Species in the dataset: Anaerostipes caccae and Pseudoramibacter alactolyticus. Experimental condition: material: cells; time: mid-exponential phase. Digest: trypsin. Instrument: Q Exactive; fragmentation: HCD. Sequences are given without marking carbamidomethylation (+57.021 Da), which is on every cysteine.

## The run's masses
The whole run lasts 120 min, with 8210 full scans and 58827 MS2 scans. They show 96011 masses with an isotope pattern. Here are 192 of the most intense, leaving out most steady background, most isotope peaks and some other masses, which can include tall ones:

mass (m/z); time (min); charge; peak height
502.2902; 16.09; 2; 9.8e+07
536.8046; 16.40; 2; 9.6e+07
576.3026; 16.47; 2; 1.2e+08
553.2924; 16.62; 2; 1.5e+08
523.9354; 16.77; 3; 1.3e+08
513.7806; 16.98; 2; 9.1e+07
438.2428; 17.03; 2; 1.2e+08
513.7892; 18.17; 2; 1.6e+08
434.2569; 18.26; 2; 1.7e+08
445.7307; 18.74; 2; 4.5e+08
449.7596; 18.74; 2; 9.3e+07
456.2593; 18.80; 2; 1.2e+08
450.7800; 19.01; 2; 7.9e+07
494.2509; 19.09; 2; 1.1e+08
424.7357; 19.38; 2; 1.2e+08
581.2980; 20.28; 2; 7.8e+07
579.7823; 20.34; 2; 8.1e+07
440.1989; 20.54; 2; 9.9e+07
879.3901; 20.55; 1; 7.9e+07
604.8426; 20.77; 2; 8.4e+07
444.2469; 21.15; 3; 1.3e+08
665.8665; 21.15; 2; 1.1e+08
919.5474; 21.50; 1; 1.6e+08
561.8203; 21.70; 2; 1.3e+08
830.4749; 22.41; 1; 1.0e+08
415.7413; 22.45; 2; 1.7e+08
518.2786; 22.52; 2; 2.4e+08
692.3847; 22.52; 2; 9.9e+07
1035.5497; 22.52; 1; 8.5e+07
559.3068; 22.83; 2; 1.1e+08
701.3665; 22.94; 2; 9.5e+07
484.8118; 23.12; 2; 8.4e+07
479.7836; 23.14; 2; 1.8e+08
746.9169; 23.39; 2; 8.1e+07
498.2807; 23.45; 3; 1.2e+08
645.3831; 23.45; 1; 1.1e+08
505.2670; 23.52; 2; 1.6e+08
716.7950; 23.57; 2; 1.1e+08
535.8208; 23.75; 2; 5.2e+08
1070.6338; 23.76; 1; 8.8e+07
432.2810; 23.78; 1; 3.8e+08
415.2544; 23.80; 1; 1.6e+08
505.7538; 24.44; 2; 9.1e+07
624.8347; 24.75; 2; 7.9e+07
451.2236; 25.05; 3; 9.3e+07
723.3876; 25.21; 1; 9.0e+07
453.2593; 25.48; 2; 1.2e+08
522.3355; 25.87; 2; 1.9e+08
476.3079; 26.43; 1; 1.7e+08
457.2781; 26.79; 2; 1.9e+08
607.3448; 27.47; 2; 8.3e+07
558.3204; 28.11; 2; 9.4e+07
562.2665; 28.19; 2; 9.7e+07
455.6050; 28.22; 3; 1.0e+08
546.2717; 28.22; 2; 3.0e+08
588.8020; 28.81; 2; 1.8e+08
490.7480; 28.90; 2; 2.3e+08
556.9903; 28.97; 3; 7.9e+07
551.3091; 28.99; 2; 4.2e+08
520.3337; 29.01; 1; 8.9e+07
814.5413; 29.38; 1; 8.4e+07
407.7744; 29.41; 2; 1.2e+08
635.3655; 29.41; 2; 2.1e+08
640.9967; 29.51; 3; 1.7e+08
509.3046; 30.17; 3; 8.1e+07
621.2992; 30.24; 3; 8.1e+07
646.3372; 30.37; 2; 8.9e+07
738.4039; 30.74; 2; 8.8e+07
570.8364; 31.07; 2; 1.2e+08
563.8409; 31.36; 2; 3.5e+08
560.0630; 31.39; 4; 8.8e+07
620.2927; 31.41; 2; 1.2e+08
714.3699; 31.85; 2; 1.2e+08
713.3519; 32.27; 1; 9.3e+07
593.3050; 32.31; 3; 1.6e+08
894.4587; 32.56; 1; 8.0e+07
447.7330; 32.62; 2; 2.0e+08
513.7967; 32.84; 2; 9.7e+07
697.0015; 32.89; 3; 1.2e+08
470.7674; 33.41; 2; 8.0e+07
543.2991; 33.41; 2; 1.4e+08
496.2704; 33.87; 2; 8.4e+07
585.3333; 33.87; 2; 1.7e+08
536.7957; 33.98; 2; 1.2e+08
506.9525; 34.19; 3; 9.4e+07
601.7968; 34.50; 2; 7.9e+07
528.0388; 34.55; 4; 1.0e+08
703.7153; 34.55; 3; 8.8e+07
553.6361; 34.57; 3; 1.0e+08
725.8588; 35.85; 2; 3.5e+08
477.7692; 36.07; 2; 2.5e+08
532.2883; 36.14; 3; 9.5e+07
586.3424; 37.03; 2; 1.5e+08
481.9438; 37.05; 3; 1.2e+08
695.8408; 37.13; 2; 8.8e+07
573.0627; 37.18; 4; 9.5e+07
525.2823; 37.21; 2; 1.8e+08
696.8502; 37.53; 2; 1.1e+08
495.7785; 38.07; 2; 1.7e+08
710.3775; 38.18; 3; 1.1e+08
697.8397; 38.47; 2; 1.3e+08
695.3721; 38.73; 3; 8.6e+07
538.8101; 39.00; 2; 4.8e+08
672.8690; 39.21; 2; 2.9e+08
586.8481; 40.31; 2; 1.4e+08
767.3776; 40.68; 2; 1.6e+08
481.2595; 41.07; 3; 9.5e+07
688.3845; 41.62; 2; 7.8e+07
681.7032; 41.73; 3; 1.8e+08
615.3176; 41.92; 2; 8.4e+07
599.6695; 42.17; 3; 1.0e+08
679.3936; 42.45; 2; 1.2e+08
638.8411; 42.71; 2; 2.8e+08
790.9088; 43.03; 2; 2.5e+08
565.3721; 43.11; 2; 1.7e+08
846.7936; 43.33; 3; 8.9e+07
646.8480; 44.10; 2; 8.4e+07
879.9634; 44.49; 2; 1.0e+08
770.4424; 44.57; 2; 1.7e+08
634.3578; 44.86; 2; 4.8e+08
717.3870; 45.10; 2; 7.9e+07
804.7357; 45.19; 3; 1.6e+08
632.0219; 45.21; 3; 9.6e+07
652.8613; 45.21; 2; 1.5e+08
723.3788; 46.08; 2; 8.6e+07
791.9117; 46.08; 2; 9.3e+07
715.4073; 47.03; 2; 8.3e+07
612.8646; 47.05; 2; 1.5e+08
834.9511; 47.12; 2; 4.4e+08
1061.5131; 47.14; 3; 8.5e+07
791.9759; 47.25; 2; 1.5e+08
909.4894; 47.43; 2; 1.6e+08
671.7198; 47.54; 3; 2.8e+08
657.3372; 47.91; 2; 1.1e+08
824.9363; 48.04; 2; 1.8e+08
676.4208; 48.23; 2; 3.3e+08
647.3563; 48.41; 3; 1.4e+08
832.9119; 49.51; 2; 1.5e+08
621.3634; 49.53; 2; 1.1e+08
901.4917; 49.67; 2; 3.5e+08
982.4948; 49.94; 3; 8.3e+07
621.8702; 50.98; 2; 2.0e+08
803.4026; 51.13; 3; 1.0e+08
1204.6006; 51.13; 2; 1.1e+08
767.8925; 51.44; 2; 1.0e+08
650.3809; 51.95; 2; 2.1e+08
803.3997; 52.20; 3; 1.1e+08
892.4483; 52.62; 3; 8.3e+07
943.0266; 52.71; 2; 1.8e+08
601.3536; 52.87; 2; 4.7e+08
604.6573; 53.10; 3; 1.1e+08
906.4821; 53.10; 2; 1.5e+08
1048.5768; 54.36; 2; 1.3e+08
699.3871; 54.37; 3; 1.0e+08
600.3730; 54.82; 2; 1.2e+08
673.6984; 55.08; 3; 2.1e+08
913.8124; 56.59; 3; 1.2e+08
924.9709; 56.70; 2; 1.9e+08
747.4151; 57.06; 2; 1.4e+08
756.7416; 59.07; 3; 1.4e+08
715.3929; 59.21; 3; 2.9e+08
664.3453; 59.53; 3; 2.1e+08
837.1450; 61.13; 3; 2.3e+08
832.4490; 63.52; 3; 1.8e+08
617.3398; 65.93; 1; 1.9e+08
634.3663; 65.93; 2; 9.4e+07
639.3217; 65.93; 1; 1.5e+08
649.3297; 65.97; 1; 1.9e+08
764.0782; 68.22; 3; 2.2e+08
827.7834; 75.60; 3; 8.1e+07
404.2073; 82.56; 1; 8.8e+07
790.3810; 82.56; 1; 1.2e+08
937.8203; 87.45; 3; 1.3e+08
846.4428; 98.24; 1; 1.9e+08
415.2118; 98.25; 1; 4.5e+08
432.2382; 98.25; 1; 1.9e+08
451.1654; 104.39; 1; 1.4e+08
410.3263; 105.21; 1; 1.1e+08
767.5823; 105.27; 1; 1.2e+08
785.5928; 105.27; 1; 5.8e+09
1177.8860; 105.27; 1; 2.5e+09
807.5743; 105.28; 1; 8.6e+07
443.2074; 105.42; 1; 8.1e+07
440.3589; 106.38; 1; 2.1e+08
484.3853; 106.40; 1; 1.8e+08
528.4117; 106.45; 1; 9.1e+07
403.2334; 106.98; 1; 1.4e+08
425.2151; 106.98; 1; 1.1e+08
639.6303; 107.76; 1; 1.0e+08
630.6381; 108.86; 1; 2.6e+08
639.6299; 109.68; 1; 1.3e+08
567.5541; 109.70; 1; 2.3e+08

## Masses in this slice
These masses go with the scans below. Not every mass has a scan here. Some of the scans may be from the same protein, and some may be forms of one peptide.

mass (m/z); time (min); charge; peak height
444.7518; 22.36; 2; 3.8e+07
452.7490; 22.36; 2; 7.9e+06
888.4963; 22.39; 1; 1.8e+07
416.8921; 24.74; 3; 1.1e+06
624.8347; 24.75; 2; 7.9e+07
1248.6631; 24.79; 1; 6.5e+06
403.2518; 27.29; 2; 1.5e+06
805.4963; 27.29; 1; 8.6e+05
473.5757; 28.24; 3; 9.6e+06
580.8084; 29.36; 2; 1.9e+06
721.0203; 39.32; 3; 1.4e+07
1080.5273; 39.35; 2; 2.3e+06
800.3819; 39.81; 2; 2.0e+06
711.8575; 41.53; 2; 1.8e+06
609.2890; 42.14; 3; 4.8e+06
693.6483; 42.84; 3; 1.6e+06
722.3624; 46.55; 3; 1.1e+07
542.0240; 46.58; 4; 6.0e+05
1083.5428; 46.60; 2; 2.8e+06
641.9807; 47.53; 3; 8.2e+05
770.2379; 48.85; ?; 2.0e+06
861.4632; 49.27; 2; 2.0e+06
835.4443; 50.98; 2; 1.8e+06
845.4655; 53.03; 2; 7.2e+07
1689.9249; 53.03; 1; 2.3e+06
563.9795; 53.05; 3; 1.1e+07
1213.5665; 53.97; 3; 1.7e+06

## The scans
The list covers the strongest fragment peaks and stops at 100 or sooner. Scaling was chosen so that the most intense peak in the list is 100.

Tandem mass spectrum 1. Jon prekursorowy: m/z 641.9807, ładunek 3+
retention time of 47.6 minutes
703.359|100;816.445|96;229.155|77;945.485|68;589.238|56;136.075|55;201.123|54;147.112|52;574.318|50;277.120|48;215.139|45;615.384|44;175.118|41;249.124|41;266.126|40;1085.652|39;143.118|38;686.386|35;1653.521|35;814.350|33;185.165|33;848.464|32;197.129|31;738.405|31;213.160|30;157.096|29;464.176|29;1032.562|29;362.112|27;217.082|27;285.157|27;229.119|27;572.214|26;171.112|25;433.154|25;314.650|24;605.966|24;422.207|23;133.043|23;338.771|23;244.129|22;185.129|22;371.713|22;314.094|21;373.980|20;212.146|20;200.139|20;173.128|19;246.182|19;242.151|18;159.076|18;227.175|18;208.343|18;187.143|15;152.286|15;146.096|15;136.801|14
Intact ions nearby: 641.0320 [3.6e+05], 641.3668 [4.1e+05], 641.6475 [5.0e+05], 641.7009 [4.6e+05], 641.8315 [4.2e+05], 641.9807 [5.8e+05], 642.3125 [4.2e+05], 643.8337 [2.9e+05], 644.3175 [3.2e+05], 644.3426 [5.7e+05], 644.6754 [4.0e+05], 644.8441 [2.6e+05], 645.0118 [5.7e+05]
Annotated peaks: none
Peptide: unassigned

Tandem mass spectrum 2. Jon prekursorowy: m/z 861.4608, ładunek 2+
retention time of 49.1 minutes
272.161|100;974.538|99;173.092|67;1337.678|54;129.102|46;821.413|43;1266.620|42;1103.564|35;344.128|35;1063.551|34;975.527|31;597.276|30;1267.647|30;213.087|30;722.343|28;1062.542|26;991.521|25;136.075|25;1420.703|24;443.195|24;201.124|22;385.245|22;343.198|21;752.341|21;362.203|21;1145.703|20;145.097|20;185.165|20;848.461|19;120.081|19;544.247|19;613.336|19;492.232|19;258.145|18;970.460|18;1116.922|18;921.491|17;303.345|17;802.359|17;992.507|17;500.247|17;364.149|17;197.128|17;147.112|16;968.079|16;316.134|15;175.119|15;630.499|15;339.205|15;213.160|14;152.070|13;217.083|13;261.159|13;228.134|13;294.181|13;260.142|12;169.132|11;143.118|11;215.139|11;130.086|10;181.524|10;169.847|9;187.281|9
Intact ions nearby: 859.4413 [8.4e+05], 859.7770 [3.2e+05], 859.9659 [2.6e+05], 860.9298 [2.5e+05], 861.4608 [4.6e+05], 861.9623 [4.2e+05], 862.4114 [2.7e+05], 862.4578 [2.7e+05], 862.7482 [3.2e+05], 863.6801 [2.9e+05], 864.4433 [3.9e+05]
Annotated peaks: 129.102: y1-H2O | 130.086: y1-NH3 | 136.075: immonium Y | 145.097: a2 | 147.112: y1 | 173.092: b2 | 272.161: b3 | 343.198: int. AIGT | 362.203: y4 | 364.149: int. AYE | 385.245: b4 | 500.247: int. PIW(diox)A | 613.336: int. PIW(diox)AI | 974.538: y9 | 1103.564: y10 | 1266.620: y11 | 1337.678: y12
Peptide: TAVIAYEPIW(diox)AIGTGK - medium, 80%

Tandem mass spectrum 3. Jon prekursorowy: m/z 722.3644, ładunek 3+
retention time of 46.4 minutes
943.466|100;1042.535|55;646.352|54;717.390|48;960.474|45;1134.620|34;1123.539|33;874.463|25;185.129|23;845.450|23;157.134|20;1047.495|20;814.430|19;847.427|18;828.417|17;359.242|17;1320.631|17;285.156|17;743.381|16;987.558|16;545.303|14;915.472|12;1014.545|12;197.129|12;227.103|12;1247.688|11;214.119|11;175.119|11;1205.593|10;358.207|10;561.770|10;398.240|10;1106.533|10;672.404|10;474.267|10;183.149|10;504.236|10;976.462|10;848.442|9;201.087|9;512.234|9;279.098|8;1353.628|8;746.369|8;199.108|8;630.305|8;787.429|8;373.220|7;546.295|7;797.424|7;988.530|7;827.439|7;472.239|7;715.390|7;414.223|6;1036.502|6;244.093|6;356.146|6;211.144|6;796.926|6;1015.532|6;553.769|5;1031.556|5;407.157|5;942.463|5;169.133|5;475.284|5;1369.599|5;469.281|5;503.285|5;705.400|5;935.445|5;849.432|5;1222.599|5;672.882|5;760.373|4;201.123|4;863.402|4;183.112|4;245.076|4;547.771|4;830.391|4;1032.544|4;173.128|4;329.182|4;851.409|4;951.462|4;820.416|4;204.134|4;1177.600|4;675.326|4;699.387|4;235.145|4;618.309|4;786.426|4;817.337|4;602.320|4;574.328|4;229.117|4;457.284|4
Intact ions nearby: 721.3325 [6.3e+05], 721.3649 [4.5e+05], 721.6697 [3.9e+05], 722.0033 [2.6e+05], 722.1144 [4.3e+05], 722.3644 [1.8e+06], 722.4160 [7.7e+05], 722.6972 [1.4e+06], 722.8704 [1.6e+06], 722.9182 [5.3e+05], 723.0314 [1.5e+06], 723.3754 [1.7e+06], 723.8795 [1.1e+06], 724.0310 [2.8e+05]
Annotated peaks: 157.134: a2 | 175.119: y1 | 185.129: b2 | 201.087: int. AE | 201.123: int. EV-CO | 229.117: int. EV | 244.093: int. DQ | 279.098: int. YD | 359.242: y3 | 407.157: int. YDQ | 414.223: y8-H2O^2 | 472.239: b8^2 | 474.267: y4 | 545.303: y5 | 630.305: b5 | 646.352: y6 | 699.387: y7-H2O | 715.390: a6 | 717.390: y7 | 743.381: b6 | 760.373: b13^2 | 786.426: a7 | 814.430: b7 | 827.439: y8-H2O | 828.417: y8-NH3 | 845.450: y8 | 915.472: a8 | 942.463: y9-H2O | 943.466: b8 | 960.474: y9 | 1014.545: a9 | 1042.535: b9 | 1123.539: y10 | 1177.600: a10 | 1205.593: b10 | 1222.599: y11 | 1320.631: b11
Peptide: AIRECIAEVYDQATADAIR - high, 99%

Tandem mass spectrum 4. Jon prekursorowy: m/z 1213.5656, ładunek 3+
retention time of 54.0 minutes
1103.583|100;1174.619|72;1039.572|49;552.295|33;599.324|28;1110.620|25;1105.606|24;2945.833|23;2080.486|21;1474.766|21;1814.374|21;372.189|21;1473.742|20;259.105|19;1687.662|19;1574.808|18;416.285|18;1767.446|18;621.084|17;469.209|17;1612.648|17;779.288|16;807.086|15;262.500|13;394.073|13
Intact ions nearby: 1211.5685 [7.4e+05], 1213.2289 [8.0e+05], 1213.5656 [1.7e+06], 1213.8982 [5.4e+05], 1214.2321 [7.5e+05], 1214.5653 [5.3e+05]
Annotated peaks: 259.105: b3 | 372.189: b4 | 416.285: y4 | 469.209: b5-NH3 | 552.295: y10^2 | 599.324: b6 | 1103.583: y10 | 1110.620: y11-CH4SO | 1174.619: y11 | 1574.808: y15
Peptide: GSNINIGAENMYYEESGAYTGEIAPNM(ox)LTDLGVK via the M+1 peak - low, 55%

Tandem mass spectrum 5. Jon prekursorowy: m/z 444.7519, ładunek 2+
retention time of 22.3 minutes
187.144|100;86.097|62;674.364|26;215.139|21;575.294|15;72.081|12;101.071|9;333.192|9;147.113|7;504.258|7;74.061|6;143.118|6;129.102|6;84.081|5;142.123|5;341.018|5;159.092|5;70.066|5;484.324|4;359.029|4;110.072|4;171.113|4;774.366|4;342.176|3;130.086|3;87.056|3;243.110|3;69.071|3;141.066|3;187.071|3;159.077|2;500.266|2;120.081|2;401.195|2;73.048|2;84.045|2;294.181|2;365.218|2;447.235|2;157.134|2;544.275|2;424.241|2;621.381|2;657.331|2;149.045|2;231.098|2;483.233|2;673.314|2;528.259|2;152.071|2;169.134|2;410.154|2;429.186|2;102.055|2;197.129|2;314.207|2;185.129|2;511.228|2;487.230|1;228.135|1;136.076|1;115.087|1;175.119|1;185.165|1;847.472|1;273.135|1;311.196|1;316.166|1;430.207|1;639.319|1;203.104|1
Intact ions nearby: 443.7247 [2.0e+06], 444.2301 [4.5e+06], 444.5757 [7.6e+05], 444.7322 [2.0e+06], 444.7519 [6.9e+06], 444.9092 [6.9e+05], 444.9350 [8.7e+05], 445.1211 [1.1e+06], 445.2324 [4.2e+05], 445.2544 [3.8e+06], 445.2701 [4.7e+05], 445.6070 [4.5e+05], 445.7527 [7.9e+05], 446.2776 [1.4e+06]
Annotated peaks: 72.081: immonium V | 74.061: a1 | 84.081: immonium K-NH3 | 86.097: immonium L/I | 87.056: immonium N | 129.102: y1-H2O | 130.086: y1-NH3 | 143.118: int. VA-CO | 147.113: y1 | 159.092: immonium W | 171.113: int. VA | 187.144: a2 | 197.129: b2-H2O | 215.139: b2 | 228.135: int. VAG | 243.110: int. AGN | 314.207: b3 | 316.166: y2-NH3 | 333.192: y2 | 342.176: int. VAGN | 429.186: int. AGNW | 430.207: y3-NH3 | 447.235: y3 | 487.230: y4-NH3 | 504.258: y4 | 575.294: y5 | 657.331: y6-NH3 | 674.364: y6
Peptide: TIVAGNWK - high, 99%

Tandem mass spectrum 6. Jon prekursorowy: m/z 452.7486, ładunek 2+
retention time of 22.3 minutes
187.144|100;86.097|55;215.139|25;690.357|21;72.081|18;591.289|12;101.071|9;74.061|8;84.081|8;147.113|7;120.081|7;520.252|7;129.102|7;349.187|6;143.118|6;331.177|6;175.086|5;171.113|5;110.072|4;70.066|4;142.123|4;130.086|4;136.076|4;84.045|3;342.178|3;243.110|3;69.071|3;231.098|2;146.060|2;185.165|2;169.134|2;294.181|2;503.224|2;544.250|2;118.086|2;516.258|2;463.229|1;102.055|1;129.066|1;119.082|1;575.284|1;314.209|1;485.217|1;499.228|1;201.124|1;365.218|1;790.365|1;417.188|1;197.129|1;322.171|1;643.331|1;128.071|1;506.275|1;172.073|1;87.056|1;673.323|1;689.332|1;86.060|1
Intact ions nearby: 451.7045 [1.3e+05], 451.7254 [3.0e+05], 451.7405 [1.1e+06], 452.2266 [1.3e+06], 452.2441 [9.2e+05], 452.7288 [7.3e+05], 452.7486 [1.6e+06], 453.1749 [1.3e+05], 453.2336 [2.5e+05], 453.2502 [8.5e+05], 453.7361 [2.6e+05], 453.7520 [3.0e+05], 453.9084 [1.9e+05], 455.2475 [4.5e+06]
Relative to scan 5, the neutral mass is about 15.99 Da heavier. The peaks in common include scan 5's b2, b3 and y1. Moved by the same mass: that scan's y2 to 349.187, y3 to 463.229, y4 to 520.252, y5 to 591.289, y6 to 690.357.
Annotated peaks: 72.081: immonium V | 74.061: a1 | 84.081: immonium K-NH3 | 86.097: immonium L/I | 87.056: immonium N | 101.071: int. AG-CO | 129.066: int. AG | 129.102: y1-H2O | 130.086: y1-NH3 | 143.118: int. VA-CO | 147.113: y1 | 171.113: int. VA | 172.073: int. GN | 187.144: a2 | 197.129: b2-H2O | 215.139: b2 | 243.110: int. AGN | 314.209: b3 | 331.177: y2-H2O | 342.178: int. VAGN | 349.187: y2 | 463.229: y3 | 503.224: y4-NH3 | 520.252: y4 | 591.289: y5 | 690.357: y6
Peptide: TIVAGNW(ox)K - fairly high, 90%

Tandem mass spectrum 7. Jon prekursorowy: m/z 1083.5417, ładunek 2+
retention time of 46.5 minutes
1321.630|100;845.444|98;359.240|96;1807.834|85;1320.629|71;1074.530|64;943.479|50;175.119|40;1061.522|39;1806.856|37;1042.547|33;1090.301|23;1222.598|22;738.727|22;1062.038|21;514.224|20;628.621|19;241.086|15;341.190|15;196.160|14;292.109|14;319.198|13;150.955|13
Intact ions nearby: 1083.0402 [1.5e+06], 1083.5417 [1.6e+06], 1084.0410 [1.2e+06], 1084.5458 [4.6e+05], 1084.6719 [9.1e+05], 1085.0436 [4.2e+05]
Annotated peaks: 175.119: y1 | 359.240: y3 | 845.444: y8 | 943.479: b8 | 1042.547: b9 | 1074.530: p-NH3^2 | 1222.598: y11 | 1320.629: b11 | 1321.630: b11 iso1 | 1806.856: b16 | 1807.834: y16-NH3
Peptide: AIRECIAEVYDQATADAIR via the M+1 peak - fairly high, 90%

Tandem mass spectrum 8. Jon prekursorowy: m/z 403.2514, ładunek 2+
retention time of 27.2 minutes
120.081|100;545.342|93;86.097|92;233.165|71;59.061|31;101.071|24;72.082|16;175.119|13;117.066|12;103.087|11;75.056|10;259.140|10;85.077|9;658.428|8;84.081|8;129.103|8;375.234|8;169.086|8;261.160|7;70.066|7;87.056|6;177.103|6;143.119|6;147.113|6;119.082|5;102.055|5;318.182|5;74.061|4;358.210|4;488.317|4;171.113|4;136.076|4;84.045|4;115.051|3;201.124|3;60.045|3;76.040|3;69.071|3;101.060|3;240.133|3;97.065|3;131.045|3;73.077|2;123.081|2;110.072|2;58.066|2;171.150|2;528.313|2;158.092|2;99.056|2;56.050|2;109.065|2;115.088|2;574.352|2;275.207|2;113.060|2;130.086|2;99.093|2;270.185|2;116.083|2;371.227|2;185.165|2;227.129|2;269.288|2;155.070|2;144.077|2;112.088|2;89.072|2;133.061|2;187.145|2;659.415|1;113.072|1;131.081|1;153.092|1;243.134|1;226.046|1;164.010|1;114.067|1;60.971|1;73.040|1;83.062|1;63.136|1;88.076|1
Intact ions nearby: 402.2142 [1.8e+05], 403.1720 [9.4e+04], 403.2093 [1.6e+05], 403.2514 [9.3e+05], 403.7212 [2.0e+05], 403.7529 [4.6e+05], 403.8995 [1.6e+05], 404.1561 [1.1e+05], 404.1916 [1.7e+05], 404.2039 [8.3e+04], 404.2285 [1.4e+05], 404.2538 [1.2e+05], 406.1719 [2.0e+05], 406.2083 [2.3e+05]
Annotated peaks: 72.082: immonium V | 74.061: immonium T | 86.097: immonium L/I | 112.088: immonium R-NH3 | 120.081: immonium F | 143.119: int. IG-CO | 158.092: y1-NH3 | 171.113: int. IG | 175.119: y1 | 201.124: int. VT | 233.165: a2 | 259.140: y2-NH3 | 261.160: b2 | 318.182: b3 | 358.210: y3-NH3 | 371.227: int. GIVT | 375.234: y3 | 488.317: y4 | 528.313: y5-NH3 | 545.342: y5 | 658.428: y6
Peptide: FIGIVTR - high, 99%

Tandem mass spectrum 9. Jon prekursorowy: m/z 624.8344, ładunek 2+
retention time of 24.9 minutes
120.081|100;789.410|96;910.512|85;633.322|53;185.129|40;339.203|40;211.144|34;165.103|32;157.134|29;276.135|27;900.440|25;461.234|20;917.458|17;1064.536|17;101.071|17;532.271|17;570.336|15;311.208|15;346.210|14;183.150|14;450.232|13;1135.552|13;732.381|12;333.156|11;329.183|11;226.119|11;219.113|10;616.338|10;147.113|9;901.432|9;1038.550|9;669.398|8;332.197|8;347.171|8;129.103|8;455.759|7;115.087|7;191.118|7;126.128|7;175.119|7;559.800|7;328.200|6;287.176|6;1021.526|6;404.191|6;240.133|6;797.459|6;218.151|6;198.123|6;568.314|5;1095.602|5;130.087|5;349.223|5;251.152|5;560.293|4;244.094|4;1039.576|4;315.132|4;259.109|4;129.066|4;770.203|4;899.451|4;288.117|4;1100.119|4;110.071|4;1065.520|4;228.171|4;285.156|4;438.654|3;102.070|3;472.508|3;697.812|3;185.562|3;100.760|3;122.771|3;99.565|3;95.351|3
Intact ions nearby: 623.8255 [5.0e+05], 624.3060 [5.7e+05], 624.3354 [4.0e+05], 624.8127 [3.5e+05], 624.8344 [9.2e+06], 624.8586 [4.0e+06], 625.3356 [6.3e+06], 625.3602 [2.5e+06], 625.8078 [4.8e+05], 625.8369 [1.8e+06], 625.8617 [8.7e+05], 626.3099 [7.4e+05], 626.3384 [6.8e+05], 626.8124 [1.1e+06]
Annotated peaks: 101.071: immonium Q | 120.081: immonium F | 129.103: y1-H2O | 130.087: y1-NH3 | 147.113: y1 | 157.134: a2 | 185.129: b2 | 191.118: int. AF-CO | 218.151: y2 | 219.113: int. AF | 244.094: int. DQ | 276.135: int. FQ | 285.156: int. QGV | 288.117: int. TAD | 315.132: int. ADQ | 328.200: y3-H2O | 329.183: y3-NH3 | 332.197: b3 | 333.156: int. FQG | 346.210: y3 | 347.171: int. AFQ | 404.191: int. AFQG | 450.232: y9-H2O^2 | 461.234: y4 | 532.271: y5 | 616.338: b6 | 633.322: y6 | 732.381: y7 | 789.410: y8 | 899.451: y9-H2O | 900.440: y9-NH3 | 917.458: y9 | 1064.536: y10
Peptide: IAFQGVTADQAK - high, 99%

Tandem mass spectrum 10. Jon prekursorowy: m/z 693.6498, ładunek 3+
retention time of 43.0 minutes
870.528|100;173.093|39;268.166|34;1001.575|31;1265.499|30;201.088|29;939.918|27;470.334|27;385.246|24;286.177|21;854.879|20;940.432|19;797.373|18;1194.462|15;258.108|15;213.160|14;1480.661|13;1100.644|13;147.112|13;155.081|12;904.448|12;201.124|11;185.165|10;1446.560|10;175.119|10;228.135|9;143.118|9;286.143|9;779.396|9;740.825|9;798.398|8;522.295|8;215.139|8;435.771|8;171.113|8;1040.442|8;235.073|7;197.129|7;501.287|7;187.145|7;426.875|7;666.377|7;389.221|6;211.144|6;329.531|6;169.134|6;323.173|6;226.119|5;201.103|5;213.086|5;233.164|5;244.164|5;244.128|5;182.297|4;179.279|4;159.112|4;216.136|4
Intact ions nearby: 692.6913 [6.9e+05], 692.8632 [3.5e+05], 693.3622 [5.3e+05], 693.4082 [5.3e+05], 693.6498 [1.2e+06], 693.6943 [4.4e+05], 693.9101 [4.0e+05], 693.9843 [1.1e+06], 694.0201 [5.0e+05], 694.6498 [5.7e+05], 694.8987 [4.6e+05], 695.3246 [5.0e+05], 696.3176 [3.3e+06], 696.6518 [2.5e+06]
Annotated peaks: none
Peptide: no peptide assigned

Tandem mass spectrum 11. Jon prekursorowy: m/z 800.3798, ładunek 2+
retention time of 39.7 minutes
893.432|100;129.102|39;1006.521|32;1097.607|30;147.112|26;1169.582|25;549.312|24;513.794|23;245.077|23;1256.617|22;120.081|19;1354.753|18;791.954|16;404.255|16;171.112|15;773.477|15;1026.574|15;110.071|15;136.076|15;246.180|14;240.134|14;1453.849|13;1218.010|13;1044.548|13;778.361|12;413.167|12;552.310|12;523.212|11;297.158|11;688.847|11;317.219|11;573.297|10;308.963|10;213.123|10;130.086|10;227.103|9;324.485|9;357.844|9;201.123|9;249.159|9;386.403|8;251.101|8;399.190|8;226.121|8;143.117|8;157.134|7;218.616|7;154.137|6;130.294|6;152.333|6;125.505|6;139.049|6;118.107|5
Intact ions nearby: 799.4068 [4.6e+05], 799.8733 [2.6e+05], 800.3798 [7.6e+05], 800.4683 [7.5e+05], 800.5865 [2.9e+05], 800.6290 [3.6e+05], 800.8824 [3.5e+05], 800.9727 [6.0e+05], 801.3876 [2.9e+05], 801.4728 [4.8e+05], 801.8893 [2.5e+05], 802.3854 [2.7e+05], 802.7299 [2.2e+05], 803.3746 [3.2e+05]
Annotated peaks: 136.076: immonium Y | 245.077: b2 | 413.167: b4-H2O | 552.310: y4 | 778.361: y6-H2O | 893.432: y7 | 1006.521: y8 | 1169.582: y9 | 1256.617: y10
Peptide: EDVSYLPEDYTLR - high, 99%

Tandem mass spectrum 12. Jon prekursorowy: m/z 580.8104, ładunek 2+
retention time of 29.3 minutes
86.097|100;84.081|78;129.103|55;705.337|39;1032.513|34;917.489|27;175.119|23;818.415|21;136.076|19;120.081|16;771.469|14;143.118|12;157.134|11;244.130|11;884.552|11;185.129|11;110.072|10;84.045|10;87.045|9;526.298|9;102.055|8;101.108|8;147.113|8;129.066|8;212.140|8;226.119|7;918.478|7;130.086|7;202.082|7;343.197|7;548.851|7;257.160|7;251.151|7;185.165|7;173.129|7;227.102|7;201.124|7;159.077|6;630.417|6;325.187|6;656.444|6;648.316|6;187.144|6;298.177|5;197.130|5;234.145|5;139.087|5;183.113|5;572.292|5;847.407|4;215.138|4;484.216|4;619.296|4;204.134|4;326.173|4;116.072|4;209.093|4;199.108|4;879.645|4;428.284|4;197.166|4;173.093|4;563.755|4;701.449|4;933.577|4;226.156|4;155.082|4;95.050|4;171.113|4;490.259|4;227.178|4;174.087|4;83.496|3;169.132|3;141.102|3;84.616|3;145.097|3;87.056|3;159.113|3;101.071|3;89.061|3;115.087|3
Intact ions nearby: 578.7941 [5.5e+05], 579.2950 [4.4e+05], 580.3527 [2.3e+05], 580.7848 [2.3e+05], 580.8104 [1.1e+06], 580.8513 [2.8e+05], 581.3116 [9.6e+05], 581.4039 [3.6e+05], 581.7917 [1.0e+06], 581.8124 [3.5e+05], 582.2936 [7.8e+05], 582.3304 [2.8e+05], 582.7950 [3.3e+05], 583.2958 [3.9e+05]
Annotated peaks: 84.081: immonium K-NH3 | 86.097: immonium L/I | 101.108: a1 | 120.081: immonium F | 136.076: immonium Y | 143.118: int. IG-CO | 171.113: int. IG | 175.119: y1 | 226.119: b2-H2O | 227.102: b2-NH3 | 244.130: b2 | 325.187: b3-H2O | 326.173: b3-NH3 | 343.197: b3 | 484.216: y3-NH3 | 572.292: p-NH3^2 | 648.316: y4 | 705.337: y5 | 818.415: y6 | 917.489: y7 | 1032.513: y8
Peptide: KDVIGFYYR - high, 99%

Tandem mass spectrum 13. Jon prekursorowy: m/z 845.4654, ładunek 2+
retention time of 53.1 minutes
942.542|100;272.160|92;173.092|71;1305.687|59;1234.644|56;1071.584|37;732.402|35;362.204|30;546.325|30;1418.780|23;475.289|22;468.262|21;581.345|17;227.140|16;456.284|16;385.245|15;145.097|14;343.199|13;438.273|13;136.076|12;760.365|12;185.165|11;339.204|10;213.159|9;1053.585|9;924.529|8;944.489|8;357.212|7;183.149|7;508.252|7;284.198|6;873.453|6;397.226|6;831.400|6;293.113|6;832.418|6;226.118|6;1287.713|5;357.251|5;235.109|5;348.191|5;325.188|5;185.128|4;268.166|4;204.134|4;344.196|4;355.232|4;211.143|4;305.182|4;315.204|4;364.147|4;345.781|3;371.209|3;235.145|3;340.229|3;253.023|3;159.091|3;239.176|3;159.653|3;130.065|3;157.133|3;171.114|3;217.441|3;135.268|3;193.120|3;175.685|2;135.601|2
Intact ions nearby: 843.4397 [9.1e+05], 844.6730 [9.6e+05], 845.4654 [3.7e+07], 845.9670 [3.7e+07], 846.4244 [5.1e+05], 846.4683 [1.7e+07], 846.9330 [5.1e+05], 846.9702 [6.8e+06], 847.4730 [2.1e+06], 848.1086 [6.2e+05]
Annotated peaks: 136.076: immonium Y | 145.097: a2 | 157.133: int. IA-CO | 159.091: immonium W | 171.114: int. AV | 173.092: b2 | 183.149: int. PI-CO | 185.128: int. IA | 185.165: int. VI-CO | 204.134: y2 | 211.143: int. PI | 213.159: int. VI | 235.109: int. AY | 272.160: b3 | 284.198: int. AVI | 293.113: int. YE | 305.182: y3 | 343.199: int. AIGT | 344.196: y4-H2O | 348.191: int. IAY | 355.232: int. AVIA | 357.251: a4 | 362.204: y4 | 364.147: int. AYE | 371.209: int. IWA | 385.245: b4 | 397.226: int. PIW | 438.273: b5-H2O | 456.284: b5 | 468.262: int. PIWA | 475.289: y5 | 546.325: y6 | 581.345: int. PIWAI | 732.402: y7 | 924.529: y9-H2O | 942.542: y9 | 1071.584: y10 | 1234.644: y11 | 1305.687: y12 | 1418.780: y13
Peptide: TAVIAYEPIWAIGTGK - high, 99%

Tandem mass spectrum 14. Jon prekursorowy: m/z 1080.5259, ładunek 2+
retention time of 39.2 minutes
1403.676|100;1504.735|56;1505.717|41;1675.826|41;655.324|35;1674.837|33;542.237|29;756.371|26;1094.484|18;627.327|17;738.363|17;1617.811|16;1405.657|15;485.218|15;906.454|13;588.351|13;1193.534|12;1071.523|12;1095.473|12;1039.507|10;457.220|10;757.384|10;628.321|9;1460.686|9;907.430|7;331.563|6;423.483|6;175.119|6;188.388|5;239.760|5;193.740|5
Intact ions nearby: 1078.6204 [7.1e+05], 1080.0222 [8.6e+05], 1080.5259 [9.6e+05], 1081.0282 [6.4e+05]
Annotated peaks: 175.119: y1 | 457.220: a4 | 485.218: b4 | 542.237: b5 | 588.351: y5 | 627.327: a6 | 655.324: b6 | 738.363: b7-H2O | 756.371: b7 | 757.384: y7-NH3 | 906.454: y16^2 | 1071.523: p-NH3^2 | 1094.484: y9 | 1193.534: y10 | 1403.676: y12 | 1504.735: y13 | 1617.811: y14 | 1674.837: y15
Peptide: AFEHGITPIVCCGETLAQR via the M+1 peak - high, 99%

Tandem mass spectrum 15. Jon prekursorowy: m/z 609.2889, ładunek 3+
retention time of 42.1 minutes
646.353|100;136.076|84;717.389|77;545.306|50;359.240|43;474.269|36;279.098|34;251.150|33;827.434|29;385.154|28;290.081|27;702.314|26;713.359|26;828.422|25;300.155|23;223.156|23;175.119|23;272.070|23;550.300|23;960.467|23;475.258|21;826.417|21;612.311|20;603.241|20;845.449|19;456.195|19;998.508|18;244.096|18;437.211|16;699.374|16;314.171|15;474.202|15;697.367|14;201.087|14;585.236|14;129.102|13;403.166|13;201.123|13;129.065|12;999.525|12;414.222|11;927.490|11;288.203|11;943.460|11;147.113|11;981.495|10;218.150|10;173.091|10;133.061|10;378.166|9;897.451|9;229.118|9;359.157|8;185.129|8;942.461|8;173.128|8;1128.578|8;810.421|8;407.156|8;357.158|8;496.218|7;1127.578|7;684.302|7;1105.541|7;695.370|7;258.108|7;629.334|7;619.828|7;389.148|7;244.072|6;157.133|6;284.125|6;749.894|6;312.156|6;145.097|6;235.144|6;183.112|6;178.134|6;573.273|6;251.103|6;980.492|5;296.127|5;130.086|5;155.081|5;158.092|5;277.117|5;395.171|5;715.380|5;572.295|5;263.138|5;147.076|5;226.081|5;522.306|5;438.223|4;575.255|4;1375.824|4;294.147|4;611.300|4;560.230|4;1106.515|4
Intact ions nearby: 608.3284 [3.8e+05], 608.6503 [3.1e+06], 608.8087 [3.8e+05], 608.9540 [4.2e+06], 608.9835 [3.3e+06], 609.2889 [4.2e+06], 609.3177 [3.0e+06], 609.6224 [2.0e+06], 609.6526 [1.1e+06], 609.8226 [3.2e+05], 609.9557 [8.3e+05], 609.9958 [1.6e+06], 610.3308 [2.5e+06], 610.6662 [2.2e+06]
Annotated peaks: 136.076: immonium Y | 145.097: int. AT-CO | 155.081: int. AT-H2O | 157.133: int. IA-CO | 158.092: y1-NH3 | 173.091: int. AT | 175.119: y1 | 185.129: int. IA | 201.087: int. AE | 201.123: int. EV-CO | 229.118: int. EV | 235.144: int. VY-CO | 251.103: int. YD-CO | 258.108: int. ADA | 263.138: int. VY | 272.070: b2-H2O | 279.098: int. YD | 288.203: y2 | 290.081: b2 | 300.155: int. AEV | 314.171: int. IAE | 359.157: int. ATAD | 359.240: y3 | 378.166: int. VYD | 385.154: b3-H2O | 403.166: b3 | 407.156: int. YDQ | 414.222: y8-H2O^2 | 456.195: b4-H2O | 474.202: b4 | 474.269: y4 | 545.306: y5 | 585.236: b5-H2O | 603.241: b5 | 646.353: y6 | 684.302: b6-H2O | 699.374: y7-H2O | 702.314: b6 | 717.389: y7 | 827.434: y8-H2O | 828.422: y8-NH3 | 845.449: y8 | 942.461: y9-H2O | 943.460: y9-H2O iso1 | 960.467: y9 | 1106.515: y10-NH3
Peptide: ECIAEVYDQATADAIR via the M+1 peak - high, 99%

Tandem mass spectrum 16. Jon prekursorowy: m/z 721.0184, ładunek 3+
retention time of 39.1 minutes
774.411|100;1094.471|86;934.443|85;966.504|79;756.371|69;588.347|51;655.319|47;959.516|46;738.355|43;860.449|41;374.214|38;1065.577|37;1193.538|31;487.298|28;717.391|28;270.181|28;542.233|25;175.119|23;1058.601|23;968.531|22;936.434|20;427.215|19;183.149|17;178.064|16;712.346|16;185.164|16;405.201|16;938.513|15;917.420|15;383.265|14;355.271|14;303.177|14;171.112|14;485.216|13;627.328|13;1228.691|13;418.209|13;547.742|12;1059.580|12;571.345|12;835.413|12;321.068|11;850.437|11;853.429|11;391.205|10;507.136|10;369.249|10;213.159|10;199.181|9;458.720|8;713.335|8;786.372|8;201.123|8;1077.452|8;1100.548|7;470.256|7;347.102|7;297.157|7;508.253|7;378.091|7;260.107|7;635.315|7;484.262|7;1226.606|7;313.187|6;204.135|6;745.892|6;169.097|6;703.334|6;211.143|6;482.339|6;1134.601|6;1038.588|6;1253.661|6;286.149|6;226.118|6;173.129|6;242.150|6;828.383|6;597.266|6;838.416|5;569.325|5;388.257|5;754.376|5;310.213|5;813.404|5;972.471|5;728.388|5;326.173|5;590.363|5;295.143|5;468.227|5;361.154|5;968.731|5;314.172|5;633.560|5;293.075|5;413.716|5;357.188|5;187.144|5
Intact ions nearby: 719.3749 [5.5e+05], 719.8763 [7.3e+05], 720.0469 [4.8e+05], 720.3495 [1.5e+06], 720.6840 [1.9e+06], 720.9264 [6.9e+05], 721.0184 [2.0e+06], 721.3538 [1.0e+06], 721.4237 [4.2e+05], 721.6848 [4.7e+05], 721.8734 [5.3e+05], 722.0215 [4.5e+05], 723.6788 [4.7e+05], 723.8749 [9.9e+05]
Annotated peaks: 171.112: int. GI | 175.119: y1 | 183.149: int. PI-CO | 185.164: int. IV-CO | 211.143: int. PI | 213.159: int. IV | 260.107: int. VC | 286.149: y2-NH3 | 293.075: int. CC-CO | 303.177: y2 | 310.213: int. PIV | 313.187: int. LAQ | 321.068: int. CC | 347.102: int. CGE | 357.188: y3-NH3 | 374.214: y3 | 378.091: int. CCG | 418.209: b8-H2O^2 | 427.215: b8^2 | 458.720: y8-H2O^2 | 485.216: b4 | 487.298: y4 | 507.136: int. CCGE | 542.233: b5 | 547.742: y9^2 | 588.347: y5 | 597.266: y10^2 | 627.328: a6 | 655.319: b6 | 717.391: y6 | 738.355: b7-H2O | 756.371: b7 | 774.411: y7 | 835.413: b8-H2O | 853.429: b8 | 917.420: y8-NH3 | 934.443: y8 | 938.513: a9 | 966.504: b9 | 1065.577: b10 | 1077.452: y9-NH3 | 1094.471: y9 | 1193.538: y10
Peptide: AFEHGITPIVCCGETLAQR via the M+2 peak - high, 99%

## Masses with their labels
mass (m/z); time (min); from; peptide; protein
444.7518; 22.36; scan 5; TIVAGNWK; tpiA
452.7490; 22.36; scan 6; TIVAGNW(ox)K; tpiA
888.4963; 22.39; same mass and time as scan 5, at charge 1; TIVAGNWK; tpiA
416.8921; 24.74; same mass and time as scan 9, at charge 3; IAFQGVTADQAK; tpiA
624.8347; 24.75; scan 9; IAFQGVTADQAK; tpiA
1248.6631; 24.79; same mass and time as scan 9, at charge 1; IAFQGVTADQAK; tpiA
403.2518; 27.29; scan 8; FIGIVTR; CBS domain protein (B0MGQ8)
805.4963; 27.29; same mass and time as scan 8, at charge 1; FIGIVTR; CBS domain protein (B0MGQ8)
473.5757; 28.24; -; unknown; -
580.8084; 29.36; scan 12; KDVIGFYYR; CBS domain protein (B0MGQ8)
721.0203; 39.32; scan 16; AFEHGITPIVCCGETLAQR via the M+2 peak; tpiA
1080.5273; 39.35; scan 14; AFEHGITPIVCCGETLAQR via the M+1 peak; tpiA
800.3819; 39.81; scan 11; EDVSYLPEDYTLR; CBS domain protein (B0MGQ8)
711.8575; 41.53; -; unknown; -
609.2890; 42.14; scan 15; ECIAEVYDQATADAIR via the M+1 peak; tpiA
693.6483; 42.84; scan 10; unknown; -
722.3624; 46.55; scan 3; AIRECIAEVYDQATADAIR; tpiA
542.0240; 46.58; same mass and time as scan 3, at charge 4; AIRECIAEVYDQATADAIR; tpiA
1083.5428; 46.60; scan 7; AIRECIAEVYDQATADAIR via the M+1 peak; tpiA
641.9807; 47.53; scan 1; unknown; -
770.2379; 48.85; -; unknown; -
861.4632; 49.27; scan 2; TAVIAYEPIW(diox)AIGTGK (uncertain); tpiA, if the peptide is right
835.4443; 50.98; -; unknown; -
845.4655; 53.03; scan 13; TAVIAYEPIWAIGTGK; tpiA
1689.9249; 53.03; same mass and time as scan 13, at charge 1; TAVIAYEPIWAIGTGK; tpiA
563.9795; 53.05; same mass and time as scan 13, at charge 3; TAVIAYEPIWAIGTGK; tpiA
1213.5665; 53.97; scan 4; GSNINIGAENMYYEESGAYTGEIAPNM(ox)LTDLGVK via the M+1 peak (uncertain); tpiA, if the peptide is right

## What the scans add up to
- Scans 3, 5, 6, 7, 9, 13, 14, 15 and 16: 6 peptides of Triosephosphate isomerase (tpiA, B0MGD1, Anaerostipes caccae). These scans cover residues 4-11, 115-133, 148-175 and 188-206 of its 248 residues. Scans 2 and 4 may belong here too.
- Scans 8, 11 and 12: 3 peptides of CBS domain protein (ANACAC_02777, B0MGQ8, Anaerostipes caccae). These scans cover residues 11-23 and 115-130 of its 145 residues.